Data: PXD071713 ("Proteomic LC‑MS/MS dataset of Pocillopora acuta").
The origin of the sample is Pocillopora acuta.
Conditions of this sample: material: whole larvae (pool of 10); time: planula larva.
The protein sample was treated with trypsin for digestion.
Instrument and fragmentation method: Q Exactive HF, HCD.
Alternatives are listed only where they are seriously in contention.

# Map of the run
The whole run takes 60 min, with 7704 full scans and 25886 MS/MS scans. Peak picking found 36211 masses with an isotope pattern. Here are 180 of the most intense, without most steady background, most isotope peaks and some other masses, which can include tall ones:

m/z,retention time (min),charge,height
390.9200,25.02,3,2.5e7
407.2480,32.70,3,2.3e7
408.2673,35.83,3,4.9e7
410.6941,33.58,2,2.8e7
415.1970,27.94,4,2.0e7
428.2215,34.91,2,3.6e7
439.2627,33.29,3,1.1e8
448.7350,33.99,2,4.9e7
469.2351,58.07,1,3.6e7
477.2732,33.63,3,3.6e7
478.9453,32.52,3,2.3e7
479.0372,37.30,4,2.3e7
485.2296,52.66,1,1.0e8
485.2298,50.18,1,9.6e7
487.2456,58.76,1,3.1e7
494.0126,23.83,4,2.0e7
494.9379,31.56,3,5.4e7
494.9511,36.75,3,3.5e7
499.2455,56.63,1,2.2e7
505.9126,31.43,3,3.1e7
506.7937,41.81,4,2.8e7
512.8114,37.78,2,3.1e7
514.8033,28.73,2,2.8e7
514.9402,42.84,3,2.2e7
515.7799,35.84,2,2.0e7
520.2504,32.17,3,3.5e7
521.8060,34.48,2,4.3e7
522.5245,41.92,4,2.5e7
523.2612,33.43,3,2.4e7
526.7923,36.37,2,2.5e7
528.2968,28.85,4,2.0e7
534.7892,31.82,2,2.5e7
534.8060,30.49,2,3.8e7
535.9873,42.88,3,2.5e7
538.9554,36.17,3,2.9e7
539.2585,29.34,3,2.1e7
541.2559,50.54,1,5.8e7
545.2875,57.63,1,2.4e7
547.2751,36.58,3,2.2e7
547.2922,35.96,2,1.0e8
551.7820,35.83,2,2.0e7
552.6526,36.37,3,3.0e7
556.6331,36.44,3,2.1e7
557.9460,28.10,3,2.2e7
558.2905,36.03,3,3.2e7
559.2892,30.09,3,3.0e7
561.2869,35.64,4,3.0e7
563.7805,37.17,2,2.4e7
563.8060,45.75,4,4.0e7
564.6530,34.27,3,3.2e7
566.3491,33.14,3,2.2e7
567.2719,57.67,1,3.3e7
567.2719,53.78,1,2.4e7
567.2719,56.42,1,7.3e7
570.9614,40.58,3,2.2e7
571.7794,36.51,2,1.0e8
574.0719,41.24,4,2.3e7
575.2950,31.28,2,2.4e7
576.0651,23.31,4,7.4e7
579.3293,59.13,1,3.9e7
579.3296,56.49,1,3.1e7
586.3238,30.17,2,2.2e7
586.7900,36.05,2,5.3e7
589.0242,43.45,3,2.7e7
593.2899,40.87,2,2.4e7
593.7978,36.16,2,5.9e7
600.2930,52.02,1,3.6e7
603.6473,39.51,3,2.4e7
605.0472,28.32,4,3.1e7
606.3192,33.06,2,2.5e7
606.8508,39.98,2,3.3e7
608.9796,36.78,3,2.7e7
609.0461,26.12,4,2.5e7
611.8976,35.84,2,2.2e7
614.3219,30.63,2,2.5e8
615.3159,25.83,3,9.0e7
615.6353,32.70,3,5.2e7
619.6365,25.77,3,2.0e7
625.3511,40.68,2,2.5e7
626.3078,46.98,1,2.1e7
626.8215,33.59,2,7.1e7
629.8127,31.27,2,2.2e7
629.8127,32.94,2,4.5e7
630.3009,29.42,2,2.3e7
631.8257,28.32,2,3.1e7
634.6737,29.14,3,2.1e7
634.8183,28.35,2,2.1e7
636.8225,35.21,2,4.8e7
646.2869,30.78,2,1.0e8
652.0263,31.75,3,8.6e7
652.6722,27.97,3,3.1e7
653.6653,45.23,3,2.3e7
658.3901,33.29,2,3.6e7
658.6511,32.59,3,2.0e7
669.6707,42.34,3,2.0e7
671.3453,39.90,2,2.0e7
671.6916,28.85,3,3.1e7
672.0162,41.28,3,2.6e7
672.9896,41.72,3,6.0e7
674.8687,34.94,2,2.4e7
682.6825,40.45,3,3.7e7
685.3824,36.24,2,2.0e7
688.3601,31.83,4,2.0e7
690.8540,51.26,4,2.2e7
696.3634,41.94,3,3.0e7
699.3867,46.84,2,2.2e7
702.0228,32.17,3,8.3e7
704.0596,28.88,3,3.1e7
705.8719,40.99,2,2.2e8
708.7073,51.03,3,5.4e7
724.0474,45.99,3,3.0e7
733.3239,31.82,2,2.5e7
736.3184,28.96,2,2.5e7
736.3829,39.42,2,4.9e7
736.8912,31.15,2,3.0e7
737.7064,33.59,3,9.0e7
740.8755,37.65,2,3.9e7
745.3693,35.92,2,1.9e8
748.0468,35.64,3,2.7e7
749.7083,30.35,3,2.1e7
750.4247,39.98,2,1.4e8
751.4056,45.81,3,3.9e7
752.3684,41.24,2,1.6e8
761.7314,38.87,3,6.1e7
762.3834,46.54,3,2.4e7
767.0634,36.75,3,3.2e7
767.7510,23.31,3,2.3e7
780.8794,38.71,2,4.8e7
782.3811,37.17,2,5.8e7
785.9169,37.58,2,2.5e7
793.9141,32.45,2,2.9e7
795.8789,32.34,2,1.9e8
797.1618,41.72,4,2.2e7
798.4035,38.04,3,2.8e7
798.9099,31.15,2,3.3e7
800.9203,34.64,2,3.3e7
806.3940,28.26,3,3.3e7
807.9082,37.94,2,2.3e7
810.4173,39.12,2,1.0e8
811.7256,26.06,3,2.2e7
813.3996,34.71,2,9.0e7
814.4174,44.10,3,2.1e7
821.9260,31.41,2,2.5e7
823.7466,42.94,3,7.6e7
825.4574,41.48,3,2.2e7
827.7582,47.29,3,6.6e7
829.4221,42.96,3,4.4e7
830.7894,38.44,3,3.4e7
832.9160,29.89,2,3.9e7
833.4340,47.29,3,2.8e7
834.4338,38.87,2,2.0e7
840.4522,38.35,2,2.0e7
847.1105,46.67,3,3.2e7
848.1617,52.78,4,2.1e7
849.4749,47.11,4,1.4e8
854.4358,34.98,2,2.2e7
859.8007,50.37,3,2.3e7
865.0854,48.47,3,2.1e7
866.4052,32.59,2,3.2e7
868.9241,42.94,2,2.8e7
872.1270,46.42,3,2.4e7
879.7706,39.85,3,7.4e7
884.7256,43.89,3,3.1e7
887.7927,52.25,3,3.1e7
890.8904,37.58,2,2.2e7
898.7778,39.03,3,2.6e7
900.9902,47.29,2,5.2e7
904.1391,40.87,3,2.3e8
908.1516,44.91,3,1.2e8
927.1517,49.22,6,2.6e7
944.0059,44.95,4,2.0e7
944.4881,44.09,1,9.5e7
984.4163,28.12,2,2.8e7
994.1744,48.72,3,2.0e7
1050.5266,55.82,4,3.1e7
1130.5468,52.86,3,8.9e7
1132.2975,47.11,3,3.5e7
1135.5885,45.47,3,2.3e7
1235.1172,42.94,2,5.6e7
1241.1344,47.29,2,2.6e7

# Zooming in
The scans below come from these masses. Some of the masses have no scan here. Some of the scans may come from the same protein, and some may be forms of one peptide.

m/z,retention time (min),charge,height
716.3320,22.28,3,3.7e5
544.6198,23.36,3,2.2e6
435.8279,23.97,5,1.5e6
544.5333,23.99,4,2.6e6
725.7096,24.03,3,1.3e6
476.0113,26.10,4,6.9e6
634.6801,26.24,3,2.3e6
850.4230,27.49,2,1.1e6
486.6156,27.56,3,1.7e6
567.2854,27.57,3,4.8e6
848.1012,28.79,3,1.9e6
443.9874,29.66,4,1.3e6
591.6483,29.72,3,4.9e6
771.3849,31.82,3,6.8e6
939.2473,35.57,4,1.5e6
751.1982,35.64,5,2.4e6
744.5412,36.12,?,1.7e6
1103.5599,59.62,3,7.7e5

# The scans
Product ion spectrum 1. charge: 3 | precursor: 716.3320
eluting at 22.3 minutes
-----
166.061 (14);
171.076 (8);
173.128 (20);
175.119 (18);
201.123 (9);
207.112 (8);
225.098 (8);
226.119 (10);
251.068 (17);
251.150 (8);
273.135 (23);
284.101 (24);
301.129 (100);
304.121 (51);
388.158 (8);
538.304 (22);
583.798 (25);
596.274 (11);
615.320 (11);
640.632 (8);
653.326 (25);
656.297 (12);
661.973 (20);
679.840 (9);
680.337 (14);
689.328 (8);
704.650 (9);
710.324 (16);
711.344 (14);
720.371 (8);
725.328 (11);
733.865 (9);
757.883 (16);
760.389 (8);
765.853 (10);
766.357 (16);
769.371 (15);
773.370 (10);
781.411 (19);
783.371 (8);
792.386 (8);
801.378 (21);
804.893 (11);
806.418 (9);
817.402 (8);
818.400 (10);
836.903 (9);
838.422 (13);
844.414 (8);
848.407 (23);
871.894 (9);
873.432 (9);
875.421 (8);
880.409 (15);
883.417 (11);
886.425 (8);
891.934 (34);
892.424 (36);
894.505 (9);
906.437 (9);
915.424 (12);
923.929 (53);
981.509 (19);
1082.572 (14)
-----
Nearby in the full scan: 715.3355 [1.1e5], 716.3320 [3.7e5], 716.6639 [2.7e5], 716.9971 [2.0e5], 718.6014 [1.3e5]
ID: YHSSAAGDEM[Oxidation]TSLKDYVTR
Est. probability: 99%
Peak annotations:
- y1, 175.119
- y4, 538.304
- y5, 653.326
- y6, 781.411
- y7, 894.505
- y9, 1082.572
- y10(2+), 615.320
- y11(2+), 679.840
- y13(2+), 765.853
- y14(2+), 801.378
- y15(2+), 836.903
- y16(2+), 880.409
- y17(2+), 923.929
- y18(3+), 661.973
- b2, 301.129
- b3, 388.158
- y13-CH4SO(2+), 733.865
- y14-H2O(2+), 792.386
- y15-CH4SO(2+), 804.893
- y16-NH3(2+), 871.894
- y17-CH4SO(2+), 891.934
- y17-NH3(2+), 915.424
- a2, 273.135
- p-H2O(3+), 710.324
- y11(2+) 13C, 680.337
- y13(2+) 13C, 766.357

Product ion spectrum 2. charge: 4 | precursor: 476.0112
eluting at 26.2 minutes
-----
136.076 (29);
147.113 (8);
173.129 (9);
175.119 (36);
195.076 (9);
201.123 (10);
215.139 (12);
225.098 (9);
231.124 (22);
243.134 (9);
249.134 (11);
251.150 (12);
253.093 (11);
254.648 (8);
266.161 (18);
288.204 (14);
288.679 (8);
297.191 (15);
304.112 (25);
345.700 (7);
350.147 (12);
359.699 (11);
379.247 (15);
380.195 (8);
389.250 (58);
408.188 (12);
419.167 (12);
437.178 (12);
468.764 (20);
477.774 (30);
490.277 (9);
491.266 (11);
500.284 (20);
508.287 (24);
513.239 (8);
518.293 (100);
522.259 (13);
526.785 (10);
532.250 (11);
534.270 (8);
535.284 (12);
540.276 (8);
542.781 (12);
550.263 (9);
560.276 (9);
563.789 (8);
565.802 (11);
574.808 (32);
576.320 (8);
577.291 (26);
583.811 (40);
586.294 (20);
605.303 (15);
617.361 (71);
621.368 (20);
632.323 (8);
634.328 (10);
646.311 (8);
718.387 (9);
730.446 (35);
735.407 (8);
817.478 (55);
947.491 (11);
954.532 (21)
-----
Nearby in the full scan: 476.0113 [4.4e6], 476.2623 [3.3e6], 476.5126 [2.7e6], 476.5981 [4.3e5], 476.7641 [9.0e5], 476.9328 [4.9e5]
ID: KHLELNPDHSIVETLR
Est. probability: 99%
Peak annotations:
- y1, 175.119
- y2, 288.204
- y3, 389.250
- y4, 518.293
- y5, 617.361
- y6, 730.446
- y7, 817.478
- y8, 954.532
- y8(2+), 477.774
- y9(2+), 535.284
- y10(2+), 583.811
- b2, 266.161
- b3, 379.247
- b4, 508.287
- b4(2+), 254.648
- b5, 621.368
- b6, 735.407
- b8, 947.491
- b9(2+), 542.781
- b10(2+), 586.294
- y4-H2O, 500.284
- y8-H2O(2+), 468.764
- y10-H2O(2+), 574.808
- y11-NH3(2+), 632.323
- b2-NH3, 249.134
- b4-H2O, 490.277
- b4-NH3, 491.266
- b6-NH3, 718.387
- b6-NH3(2+), 359.699
- b9-NH3(2+), 534.270
- b10-H2O(2+), 577.291
- b11-NH3(2+), 634.328
- SI-CO internal, 173.129
- SI internal, 201.123
- TL internal, 215.139
- HS internal, 225.098
- LE internal, 243.134
- HL internal, 251.150
- DH internal, 253.093
- PDH internal, 350.147
- HLE internal, 380.195
- PDHS internal, 437.178
- PDHSI internal, 550.263

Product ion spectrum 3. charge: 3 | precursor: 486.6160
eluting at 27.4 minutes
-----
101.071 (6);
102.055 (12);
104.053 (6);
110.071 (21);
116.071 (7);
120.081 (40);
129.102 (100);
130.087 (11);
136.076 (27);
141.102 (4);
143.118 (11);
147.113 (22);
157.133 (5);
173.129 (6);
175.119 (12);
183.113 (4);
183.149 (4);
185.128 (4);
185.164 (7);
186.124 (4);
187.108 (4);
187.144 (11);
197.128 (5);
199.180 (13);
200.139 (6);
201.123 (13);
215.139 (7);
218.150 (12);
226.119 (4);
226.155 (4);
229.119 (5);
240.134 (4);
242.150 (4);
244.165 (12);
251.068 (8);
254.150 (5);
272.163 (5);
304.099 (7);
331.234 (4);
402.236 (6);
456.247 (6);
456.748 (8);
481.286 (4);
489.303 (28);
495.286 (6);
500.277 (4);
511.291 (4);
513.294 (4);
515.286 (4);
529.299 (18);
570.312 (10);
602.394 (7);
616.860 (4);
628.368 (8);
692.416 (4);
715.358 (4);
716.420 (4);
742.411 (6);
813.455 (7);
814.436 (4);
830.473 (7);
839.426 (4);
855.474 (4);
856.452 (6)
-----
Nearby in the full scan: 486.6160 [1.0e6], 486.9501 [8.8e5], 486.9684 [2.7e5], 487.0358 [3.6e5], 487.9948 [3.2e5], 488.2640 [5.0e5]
ID: TKADLVNNLGTIAK
Est. probability: 99%
Peak annotations:
- y1, 147.113
- y2, 218.150
- y3, 331.234
- y5, 489.303
- y8, 830.473
- b5, 529.299
- b6, 628.368
- b7, 742.411
- b8, 856.452
- y1-H2O, 129.102
- y1-NH3, 130.087
- y2-H2O, 200.139
- y2-NH3, 201.123
- b5-H2O, 511.291
- b8-NH3, 839.426

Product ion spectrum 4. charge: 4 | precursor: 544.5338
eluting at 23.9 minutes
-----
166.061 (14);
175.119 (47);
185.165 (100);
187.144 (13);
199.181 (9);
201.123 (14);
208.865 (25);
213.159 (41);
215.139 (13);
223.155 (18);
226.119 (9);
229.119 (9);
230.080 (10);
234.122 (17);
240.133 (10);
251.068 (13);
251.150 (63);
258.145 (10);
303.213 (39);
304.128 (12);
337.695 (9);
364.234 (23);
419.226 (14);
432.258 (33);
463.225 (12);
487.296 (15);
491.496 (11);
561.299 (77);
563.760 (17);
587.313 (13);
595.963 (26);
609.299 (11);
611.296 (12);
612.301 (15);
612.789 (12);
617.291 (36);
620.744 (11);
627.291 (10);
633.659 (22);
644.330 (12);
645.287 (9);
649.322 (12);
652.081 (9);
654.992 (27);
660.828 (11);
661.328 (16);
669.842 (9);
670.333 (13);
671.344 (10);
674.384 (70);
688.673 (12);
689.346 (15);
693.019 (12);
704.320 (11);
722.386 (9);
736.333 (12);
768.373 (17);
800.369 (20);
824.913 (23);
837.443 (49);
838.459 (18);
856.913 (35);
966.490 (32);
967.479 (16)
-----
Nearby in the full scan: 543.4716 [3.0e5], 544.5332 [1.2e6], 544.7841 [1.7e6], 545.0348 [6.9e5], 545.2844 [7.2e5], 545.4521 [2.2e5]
ID: VILHLKDDQM[Oxidation]EYLEEKR
Est. probability: 99%
Peak annotations:
- y1, 175.119
- y2, 303.213
- y3, 432.258
- y4, 561.299
- y5, 674.384
- y5(2+), 337.695
- y6, 837.443
- y6(2+), 419.226
- y7, 966.490
- y12(2+), 800.369
- y13(2+), 856.913
- y14(3+), 617.291
- y14(4+), 463.225
- y15(3+), 654.992
- y15(4+), 491.496
- b2, 213.159
- b11(2+), 669.842
- y12-CH4SO(2+), 768.373
- y13-CH4SO(2+), 824.913
- b11-H2O(2+), 660.828
- b11-NH3(2+), 661.328
- a2, 185.165
- LH-CO internal, 223.155
- EK-H2O internal, 240.133
- LH internal, 251.150
- EK internal, 258.145
- ILH internal, 364.234

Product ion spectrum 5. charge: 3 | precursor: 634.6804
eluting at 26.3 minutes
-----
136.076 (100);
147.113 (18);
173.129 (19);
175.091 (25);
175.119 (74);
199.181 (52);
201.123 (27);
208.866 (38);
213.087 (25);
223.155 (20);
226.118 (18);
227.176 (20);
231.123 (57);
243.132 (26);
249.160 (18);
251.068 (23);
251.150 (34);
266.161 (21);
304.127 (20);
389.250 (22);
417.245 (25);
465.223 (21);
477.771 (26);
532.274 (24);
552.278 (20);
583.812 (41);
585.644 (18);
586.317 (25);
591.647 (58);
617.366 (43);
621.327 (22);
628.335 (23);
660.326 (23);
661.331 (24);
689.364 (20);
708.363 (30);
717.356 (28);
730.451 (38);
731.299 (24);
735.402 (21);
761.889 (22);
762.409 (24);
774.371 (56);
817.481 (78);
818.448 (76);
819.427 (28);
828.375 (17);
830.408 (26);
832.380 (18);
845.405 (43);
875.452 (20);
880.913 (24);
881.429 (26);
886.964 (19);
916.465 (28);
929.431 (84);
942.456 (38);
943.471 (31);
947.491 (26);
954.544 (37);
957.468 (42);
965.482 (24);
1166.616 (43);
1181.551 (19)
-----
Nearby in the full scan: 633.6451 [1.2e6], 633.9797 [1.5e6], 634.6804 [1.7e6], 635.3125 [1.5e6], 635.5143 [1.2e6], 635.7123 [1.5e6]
ID: KHLELNPDHSIVETLR via the M+1 peak
Est. probability: 99%
Peak annotations:
- y1, 175.119
- y3, 389.250
- y5, 617.366
- y6, 730.451
- y7, 817.481
- y8, 954.544
- y8(2+), 477.771
- y10, 1166.616
- y10(2+), 583.812
- y13(2+), 761.889
- y14(2+), 818.448
- y15(2+), 886.964
- y15(3+), 591.647
- b2, 266.161
- b6, 735.402
- b8, 947.491
- p-H2O(3+), 628.335

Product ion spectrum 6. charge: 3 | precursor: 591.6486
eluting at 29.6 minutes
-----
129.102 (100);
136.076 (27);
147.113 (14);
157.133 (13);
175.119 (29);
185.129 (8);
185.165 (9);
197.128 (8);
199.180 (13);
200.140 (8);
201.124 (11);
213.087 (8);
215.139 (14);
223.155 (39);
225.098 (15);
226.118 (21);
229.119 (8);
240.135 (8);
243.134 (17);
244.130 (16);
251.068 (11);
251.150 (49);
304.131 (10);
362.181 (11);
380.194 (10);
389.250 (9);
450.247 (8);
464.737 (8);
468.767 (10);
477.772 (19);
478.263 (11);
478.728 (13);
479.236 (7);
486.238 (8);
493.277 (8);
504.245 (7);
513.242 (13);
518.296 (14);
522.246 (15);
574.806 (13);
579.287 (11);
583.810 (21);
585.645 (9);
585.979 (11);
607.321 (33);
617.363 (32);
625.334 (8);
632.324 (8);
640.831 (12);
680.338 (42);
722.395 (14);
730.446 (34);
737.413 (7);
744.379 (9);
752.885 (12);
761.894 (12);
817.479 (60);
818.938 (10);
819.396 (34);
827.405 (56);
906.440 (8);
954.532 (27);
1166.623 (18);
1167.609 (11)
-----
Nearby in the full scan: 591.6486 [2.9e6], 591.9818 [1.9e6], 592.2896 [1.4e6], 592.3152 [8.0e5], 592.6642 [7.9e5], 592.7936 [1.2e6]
Relative to scan 2, the neutral mass is about 128.09 Da lighter. Recurring here: scan 2's y3, y4, y5, y6, y7, y8, y8(2+) and y10(2+). Shifted by that mass: scan 2's b3 to 251.150 (b2 here), b4 to 380.194 (b3 here), b5 to 493.277 (b4 here), b6 to 607.321 (b5 here), b8 to 819.396 (b7 here).
ID: HLELNPDHSIVETLR
Est. probability: 99%
Peak annotations:
- y1, 175.119
- y3, 389.250
- y4, 518.296
- y5, 617.363
- y6, 730.446
- y7, 817.479
- y8, 954.532
- y8(2+), 477.772
- y10, 1166.623
- y10(2+), 583.810
- y11(2+), 640.831
- y13(2+), 761.894
- b2, 251.150
- b3, 380.194
- b4, 493.277
- b5, 607.321
- b7, 819.396
- b8(2+), 478.728
- b9(2+), 522.246
- y8-H2O(2+), 468.767
- y10-H2O(2+), 574.806
- y11-NH3(2+), 632.324
- y13-H2O(2+), 752.885
- b3-H2O, 362.181
- b9-H2O(2+), 513.242
- a2, 223.155
- p-H2O(3+), 585.645
- p-NH3(3+), 585.979
- TL-H2O internal, 197.128
- SI internal, 201.124
- PD internal, 213.087
- TL internal, 215.139
- HS internal, 225.098
- VE internal, 229.119
- LE internal, 243.134

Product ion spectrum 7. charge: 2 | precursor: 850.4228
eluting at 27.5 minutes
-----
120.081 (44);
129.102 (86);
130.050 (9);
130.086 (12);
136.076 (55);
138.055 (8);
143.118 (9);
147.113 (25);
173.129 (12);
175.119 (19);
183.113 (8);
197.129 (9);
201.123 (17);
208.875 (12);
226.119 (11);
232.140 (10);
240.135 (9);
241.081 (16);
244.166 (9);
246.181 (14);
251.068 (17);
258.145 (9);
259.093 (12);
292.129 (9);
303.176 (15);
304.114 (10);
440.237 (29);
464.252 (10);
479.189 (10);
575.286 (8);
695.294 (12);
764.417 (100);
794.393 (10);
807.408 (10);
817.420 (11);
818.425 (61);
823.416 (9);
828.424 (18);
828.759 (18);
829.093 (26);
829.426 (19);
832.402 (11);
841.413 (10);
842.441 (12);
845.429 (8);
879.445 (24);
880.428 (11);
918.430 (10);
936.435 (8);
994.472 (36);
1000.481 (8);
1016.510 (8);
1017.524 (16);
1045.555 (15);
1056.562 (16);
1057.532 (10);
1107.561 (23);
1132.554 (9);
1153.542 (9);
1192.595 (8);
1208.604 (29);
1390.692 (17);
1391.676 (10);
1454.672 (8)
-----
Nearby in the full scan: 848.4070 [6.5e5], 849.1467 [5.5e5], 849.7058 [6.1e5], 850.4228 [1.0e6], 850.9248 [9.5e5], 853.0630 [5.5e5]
ID: LSSGFTLDDPQVHAGR
Est. probability: 98%
Peak annotations:
- y1, 175.119
- y2, 232.140
- y3, 303.176
- y4, 440.237
- y7, 764.417
- y8, 879.445
- y9, 994.472
- y10, 1107.561
- y11, 1208.604
- b2, 201.123
- b9, 936.435
- b2-H2O, 183.113
- b6-H2O, 575.286
- b9-H2O, 918.430
- a2, 173.129
- p-H2O(2+), 841.413
- SGF internal, 292.129
- F immonium, 120.081

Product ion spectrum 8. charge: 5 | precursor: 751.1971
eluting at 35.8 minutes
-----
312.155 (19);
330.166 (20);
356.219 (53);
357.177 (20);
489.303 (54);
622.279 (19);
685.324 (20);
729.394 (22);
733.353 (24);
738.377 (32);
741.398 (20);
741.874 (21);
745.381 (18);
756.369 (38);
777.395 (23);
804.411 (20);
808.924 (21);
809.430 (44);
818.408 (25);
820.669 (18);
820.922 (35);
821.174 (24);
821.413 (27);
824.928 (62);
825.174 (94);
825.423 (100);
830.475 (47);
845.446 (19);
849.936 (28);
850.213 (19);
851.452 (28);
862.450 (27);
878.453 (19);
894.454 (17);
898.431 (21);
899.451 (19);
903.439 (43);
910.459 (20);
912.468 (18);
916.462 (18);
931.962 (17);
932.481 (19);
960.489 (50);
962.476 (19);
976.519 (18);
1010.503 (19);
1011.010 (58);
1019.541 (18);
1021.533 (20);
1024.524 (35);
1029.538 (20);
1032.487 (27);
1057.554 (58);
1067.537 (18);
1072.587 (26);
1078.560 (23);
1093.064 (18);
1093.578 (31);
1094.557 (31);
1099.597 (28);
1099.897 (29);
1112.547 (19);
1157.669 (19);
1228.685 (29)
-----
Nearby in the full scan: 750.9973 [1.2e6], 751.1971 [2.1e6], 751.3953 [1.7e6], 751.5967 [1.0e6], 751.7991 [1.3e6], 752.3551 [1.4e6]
ID: IEIVPNKDDNTLTIHDTGIGM[Oxidation]TKADLVNNLGTIAK via the M+1 peak
Est. probability: 55%
Peak annotations:
- y5, 489.303
- y8, 830.475
- y11, 1157.669
- y12, 1228.685
- y21(2+), 1093.064
- b3, 356.219
- b9, 1024.524
- b17(2+), 960.489

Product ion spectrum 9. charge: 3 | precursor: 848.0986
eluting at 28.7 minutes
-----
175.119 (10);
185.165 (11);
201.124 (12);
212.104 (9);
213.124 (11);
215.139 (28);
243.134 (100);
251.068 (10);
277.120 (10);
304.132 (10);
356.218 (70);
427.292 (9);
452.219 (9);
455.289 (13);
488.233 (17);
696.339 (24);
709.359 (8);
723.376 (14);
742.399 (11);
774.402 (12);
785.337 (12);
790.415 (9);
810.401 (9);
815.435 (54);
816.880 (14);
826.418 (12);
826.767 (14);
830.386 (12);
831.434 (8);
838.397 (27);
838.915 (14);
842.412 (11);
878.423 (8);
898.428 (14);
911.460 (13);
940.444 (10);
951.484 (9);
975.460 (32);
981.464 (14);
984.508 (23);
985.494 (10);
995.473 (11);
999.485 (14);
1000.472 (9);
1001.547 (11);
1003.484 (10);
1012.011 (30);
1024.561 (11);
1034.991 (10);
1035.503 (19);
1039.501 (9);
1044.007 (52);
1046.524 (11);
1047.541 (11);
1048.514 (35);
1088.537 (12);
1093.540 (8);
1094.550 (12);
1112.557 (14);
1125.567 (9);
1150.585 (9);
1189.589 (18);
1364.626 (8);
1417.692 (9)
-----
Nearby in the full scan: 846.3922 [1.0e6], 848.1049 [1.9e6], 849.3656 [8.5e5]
ID: IEIVPNKDDNTLTIHDTGIGM[Oxidation]TK via the M+1 peak
Est. probability: 90%
Peak annotations:
- y4, 452.219
- y7, 723.376
- y8, 838.397
- y9, 975.460
- y9(2+), 488.233
- y10, 1088.537
- y11, 1189.589
- y18(2+), 995.473
- y19(2+), 1044.007
- y20(2+), 1093.540
- b2, 243.134
- b3, 356.218
- b4, 455.289
- y8-CH4SO, 774.402
- y9-CH4SO, 911.460
- y19-CH4SO(2+), 1012.011
- y19-H2O(2+), 1034.991
- y19-NH3(2+), 1035.503
- b17-H2O(2+), 951.484
- a2, 215.139
- a4, 427.292
- PN internal, 212.104

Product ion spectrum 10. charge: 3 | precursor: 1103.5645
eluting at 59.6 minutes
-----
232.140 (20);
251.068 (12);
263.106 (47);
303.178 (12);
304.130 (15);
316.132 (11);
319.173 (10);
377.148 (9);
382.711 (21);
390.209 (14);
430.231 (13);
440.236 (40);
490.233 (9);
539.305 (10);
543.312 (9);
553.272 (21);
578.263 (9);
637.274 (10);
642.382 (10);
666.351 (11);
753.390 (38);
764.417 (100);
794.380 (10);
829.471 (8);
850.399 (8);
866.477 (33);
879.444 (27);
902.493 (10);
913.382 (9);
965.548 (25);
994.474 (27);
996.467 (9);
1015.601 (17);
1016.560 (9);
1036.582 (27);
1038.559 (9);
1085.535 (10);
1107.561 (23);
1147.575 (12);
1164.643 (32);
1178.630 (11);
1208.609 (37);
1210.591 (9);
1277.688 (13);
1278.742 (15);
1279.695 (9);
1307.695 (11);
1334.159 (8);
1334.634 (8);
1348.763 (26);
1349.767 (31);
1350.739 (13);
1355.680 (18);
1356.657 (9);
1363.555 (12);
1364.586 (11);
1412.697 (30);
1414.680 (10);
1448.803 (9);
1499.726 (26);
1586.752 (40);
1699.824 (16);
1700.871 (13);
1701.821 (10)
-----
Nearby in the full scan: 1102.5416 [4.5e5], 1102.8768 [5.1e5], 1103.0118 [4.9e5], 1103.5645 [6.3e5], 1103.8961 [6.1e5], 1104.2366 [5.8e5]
ID: SVKDLVM[Oxidation]LLYETSLLSSGFTLDDPQVHAGR via the M+1 peak
Est. probability: 99%
Peak annotations:
- y2, 232.140
- y3, 303.178
- y4, 440.236
- y5, 539.305
- y7, 764.417
- y7(2+), 382.711
- y8, 879.444
- y9, 994.474
- y10, 1107.561
- y11, 1208.609
- y12, 1355.680
- y13, 1412.697
- y14, 1499.726
- y15, 1586.752
- y16, 1699.824
- b4, 430.231
- b5, 543.312
- b6, 642.382
- b8, 902.493
- b9, 1015.601
- b11, 1307.695
- a11, 1279.695

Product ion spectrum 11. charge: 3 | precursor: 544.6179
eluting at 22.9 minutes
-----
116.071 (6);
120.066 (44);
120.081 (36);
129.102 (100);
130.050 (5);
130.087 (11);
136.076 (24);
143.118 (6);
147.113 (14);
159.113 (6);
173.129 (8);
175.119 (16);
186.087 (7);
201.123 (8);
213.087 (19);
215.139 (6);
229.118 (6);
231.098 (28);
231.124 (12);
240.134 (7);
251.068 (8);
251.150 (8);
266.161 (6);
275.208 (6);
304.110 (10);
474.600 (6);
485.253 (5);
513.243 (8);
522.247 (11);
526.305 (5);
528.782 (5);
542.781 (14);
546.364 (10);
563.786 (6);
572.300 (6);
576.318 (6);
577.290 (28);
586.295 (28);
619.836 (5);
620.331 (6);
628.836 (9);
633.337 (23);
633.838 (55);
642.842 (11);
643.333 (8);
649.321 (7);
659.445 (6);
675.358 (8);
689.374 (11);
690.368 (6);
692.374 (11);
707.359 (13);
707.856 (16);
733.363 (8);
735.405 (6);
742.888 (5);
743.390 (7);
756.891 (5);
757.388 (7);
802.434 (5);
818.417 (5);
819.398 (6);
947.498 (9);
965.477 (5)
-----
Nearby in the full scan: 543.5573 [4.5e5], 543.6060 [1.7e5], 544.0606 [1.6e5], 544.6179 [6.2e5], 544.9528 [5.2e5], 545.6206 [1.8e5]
Relative to scan 2, this peptide measures about 269.18 Da lighter. Shared peaks include scan 2's b2, b6, b8, b9(2+) and b10(2+). Moved by the same mass: scan 2's y3 to 120.066 (y1 here).
ID: KHLELNPDHSIVET
Est. probability: 99%
Peak annotations:
- y1, 120.066
- b2, 266.161
- b6, 735.405
- b8, 947.498
- b9(2+), 542.781
- b10(2+), 586.295
- b11(2+), 642.842
- b12(2+), 692.374
- b13(2+), 756.891
- y2-H2O, 231.098
- b10-H2O(2+), 577.290
- b11-H2O(2+), 633.838
- b13(2+) 13C, 757.388

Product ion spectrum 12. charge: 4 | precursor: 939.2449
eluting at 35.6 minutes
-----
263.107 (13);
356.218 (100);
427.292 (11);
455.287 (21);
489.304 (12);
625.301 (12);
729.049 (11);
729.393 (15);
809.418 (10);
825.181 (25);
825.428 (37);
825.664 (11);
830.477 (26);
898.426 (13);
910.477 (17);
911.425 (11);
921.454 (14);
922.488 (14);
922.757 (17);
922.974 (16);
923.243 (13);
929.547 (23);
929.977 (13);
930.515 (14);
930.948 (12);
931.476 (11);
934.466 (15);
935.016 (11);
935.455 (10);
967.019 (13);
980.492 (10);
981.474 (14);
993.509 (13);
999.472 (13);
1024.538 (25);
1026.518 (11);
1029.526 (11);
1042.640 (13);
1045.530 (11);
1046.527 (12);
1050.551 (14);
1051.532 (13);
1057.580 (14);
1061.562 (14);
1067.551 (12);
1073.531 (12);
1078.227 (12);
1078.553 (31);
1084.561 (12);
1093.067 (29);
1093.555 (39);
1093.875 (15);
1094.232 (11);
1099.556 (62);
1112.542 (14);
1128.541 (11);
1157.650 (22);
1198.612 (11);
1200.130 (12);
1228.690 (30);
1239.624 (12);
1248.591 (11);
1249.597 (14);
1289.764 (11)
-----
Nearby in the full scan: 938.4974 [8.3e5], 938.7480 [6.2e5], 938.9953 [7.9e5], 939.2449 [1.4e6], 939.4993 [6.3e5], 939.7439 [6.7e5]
ID: IEIVPNKDDNTLTIHDTGIGM[Oxidation]TKADLVNNLGTIAK via the M+3 peak
Est. probability: 85%
Peak annotations:
- y5, 489.304
- y8, 830.477
- y9, 929.547
- y10, 1042.640
- y11, 1157.650
- y12, 1228.690
- y19(2+), 967.019
- y21(2+), 1093.067
- y21(3+), 729.049
- y23(2+), 1200.130
- y31(3+), 1099.556
- b3, 356.218
- b4, 455.287
- b9, 1024.538
- b11, 1239.624
- b19(2+), 1045.530
- b29(3+), 1050.551
- y21-NH3(2+), 1084.561
- b18-NH3(2+), 980.492
- a4, 427.292

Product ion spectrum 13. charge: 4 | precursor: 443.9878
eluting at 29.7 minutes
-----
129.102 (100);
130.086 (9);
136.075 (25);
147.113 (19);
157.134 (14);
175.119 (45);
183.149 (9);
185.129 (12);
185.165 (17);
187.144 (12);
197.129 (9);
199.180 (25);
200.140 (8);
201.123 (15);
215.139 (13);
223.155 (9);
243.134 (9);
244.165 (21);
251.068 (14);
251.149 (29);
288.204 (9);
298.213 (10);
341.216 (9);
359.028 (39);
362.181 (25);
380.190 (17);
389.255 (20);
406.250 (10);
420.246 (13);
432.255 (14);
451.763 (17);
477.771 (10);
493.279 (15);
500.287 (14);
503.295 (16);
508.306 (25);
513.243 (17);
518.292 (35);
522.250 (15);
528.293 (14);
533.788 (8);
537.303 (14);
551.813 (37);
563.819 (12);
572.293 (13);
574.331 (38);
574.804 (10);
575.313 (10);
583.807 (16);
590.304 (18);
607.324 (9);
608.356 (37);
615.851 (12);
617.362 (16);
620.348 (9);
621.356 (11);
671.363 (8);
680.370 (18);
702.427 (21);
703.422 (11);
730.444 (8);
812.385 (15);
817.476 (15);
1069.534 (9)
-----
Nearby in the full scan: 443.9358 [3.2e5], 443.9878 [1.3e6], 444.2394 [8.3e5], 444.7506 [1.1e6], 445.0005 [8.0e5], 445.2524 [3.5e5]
Same neutral mass as scan 6, in a different charge state and at about the same time. The peaks in common include scan 6's y1, y3, y4, y5, y6, y7, y8(2+) and y10(2+).
ID: HLELNPDHSIVETLR
Est. probability: 99%
Peak annotations:
- y1, 175.119
- y2, 288.204
- y3, 389.255
- y4, 518.292
- y5, 617.362
- y6, 730.444
- y7, 817.476
- y8(2+), 477.771
- y10(2+), 583.807
- b2, 251.149
- b3, 380.190
- b4, 493.279
- b5, 607.324
- b9(2+), 522.250
- y4-H2O, 500.287
- y10-H2O(2+), 574.804
- b3-H2O, 362.181
- b9-H2O(2+), 513.243
- a2, 223.155

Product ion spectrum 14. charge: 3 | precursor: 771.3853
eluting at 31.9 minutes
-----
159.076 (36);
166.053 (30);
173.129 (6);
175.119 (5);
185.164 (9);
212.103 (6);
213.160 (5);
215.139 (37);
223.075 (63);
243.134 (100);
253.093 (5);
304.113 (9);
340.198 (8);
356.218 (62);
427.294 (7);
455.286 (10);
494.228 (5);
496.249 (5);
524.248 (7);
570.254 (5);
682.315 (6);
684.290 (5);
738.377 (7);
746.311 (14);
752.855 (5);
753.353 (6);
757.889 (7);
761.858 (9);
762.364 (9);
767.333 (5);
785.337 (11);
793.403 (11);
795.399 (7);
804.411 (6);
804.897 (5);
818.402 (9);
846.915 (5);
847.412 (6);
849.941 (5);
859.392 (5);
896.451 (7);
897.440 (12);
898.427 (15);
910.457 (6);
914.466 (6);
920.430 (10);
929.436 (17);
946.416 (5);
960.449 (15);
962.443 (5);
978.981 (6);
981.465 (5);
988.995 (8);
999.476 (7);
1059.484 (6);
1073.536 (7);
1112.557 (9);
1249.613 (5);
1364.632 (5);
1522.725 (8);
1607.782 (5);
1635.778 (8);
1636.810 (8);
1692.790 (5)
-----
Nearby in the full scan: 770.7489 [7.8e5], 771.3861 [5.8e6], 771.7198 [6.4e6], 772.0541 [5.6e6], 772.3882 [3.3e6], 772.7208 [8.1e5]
ID: IEIVPNKDDNTLTIHDTGIGM[Oxidation]
Est. probability: 99%
Peak annotations:
- y1, 166.053
- y2, 223.075
- y5, 494.228
- y7, 746.311
- y8, 859.392
- y9, 960.449
- y10, 1073.536
- y17(2+), 929.436
- b2, 243.134
- b3, 356.218
- b4, 455.286
- b18(2+), 988.995
- y2-CH4SO, 159.076
- y7-CH4SO, 682.315
- y8-CH4SO, 795.399
- y9-CH4SO, 896.451
- y17-CH4SO(2+), 897.440
- y17-H2O(2+), 920.430
- a2, 215.139
- a4, 427.294
- IV-CO internal, 185.164
- PN internal, 212.103
- IV internal, 213.160
- HD internal, 253.093
- PNK internal, 340.198
- PNKDD internal, 570.254
- PNKDDN internal, 684.290

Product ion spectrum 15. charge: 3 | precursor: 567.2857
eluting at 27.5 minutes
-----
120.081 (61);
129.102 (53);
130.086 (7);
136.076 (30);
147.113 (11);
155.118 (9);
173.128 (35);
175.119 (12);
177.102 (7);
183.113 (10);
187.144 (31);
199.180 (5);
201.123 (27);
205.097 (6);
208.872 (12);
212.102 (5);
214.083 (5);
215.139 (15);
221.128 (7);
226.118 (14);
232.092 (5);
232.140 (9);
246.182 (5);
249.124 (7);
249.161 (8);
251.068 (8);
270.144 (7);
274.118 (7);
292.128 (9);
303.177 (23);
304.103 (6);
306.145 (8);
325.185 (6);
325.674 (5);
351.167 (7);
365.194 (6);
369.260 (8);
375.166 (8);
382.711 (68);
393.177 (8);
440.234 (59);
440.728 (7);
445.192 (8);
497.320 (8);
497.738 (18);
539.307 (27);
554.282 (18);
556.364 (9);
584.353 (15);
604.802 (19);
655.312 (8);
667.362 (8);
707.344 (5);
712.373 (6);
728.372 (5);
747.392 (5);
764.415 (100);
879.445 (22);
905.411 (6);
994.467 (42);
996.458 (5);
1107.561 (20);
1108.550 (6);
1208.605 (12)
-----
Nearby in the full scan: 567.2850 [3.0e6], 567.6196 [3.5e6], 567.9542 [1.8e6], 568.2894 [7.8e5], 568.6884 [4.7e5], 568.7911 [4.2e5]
Same neutral mass as scan 7, at another charge and at about the same time. The peaks in common include that scan's y2, y3, y4, y7, y8, y9, y10 and y11.
ID: LSSGFTLDDPQVHAGR
Est. probability: 99%
Peak annotations:
- y1, 175.119
- y2, 232.140
- y3, 303.177
- y4, 440.234
- y5, 539.307
- y6, 667.362
- y7, 764.415
- y7(2+), 382.711
- y8, 879.445
- y9, 994.467
- y9(2+), 497.738
- y10, 1107.561
- y10(2+), 554.282
- y11, 1208.605
- y11(2+), 604.802
- b2, 201.123
- y6-NH3(2+), 325.674
- y7-NH3, 747.392
- b2-H2O, 183.113
- b3-H2O, 270.144
- a2, 173.128
- GF-CO internal, 177.102
- TL-CO internal, 187.144
- GF internal, 205.097
- SSG-H2O internal, 214.083
- TL internal, 215.139
- FT-CO internal, 221.128
- PQ internal, 226.118
- SSG internal, 232.092
- FT internal, 249.124
- SGF-H2O internal, 274.118
- SGF internal, 292.128
- GFT internal, 306.145
- PQV internal, 325.185
- QVH internal, 365.194
- SGFT internal, 393.177
- TLDD internal, 445.192
- F immonium, 120.081

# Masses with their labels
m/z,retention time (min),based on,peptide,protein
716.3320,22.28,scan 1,YHSSAAGDEM[Oxidation]TSLKDYVTR,Histidine kinase/HSP90-like ATPase domain-containing protein (A0A3M6UM75)
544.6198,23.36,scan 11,KHLELNPDHSIVET,Histidine kinase/HSP90-like ATPase domain-containing protein (A0A3M6UM75)
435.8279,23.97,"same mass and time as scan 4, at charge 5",VILHLKDDQM[Oxidation]EYLEEKR,Histidine kinase/HSP90-like ATPase domain-containing protein (A0A3M6UM75)
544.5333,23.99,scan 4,VILHLKDDQM[Oxidation]EYLEEKR,Histidine kinase/HSP90-like ATPase domain-containing protein (A0A3M6UM75)
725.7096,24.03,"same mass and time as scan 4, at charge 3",VILHLKDDQM[Oxidation]EYLEEKR,Histidine kinase/HSP90-like ATPase domain-containing protein (A0A3M6UM75)
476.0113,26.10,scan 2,KHLELNPDHSIVETLR,Histidine kinase/HSP90-like ATPase domain-containing protein (A0A3M6UM75)
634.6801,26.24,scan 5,KHLELNPDHSIVETLR via the M+1 peak,Histidine kinase/HSP90-like ATPase domain-containing protein (A0A3M6UM75)
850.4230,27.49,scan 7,LSSGFTLDDPQVHAGR,Histidine kinase/HSP90-like ATPase domain-containing protein (A0A3M6UM75)
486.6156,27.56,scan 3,TKADLVNNLGTIAK,Histidine kinase/HSP90-like ATPase domain-containing protein (A0A3M6UM75)
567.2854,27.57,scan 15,LSSGFTLDDPQVHAGR,Histidine kinase/HSP90-like ATPase domain-containing protein (A0A3M6UM75)
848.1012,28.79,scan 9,IEIVPNKDDNTLTIHDTGIGM[Oxidation]TK via the M+1 peak,Histidine kinase/HSP90-like ATPase domain-containing protein (A0A3M6UM75)
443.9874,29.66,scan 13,HLELNPDHSIVETLR,Histidine kinase/HSP90-like ATPase domain-containing protein (A0A3M6UM75)
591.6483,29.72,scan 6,HLELNPDHSIVETLR,Histidine kinase/HSP90-like ATPase domain-containing protein (A0A3M6UM75)
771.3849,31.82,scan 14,IEIVPNKDDNTLTIHDTGIGM[Oxidation],Histidine kinase/HSP90-like ATPase domain-containing protein (A0A3M6UM75)
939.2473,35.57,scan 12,IEIVPNKDDNTLTIHDTGIGM[Oxidation]TKADLVNNLGTIAK via the M+3 peak,Histidine kinase/HSP90-like ATPase domain-containing protein (A0A3M6UM75)
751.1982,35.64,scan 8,IEIVPNKDDNTLTIHDTGIGM[Oxidation]TKADLVNNLGTIAK via the M+1 peak (uncertain),"Histidine kinase/HSP90-like ATPase domain-containing protein (A0A3M6UM75), if the peptide is right"
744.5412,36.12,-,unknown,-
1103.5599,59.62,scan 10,SVKDLVM[Oxidation]LLYETSLLSSGFTLDDPQVHAGR via the M+1 peak,Histidine kinase/HSP90-like ATPase domain-containing protein (A0A3M6UM75)

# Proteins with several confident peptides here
- Scans 1, 2, 3, 4, 5, 6, 7, 9, 10, 11, 12, 13, 14 and 15: 11 peptides of Histidine kinase/HSP90-like ATPase domain-containing protein (pdam_00020440, A0A3M6UM75, Pocillopora damicornis). These scans cover residues 77-111, 185-201, 463-481, 630-645 and 656-685 of its 733 residues. Scan 8 may belong here too.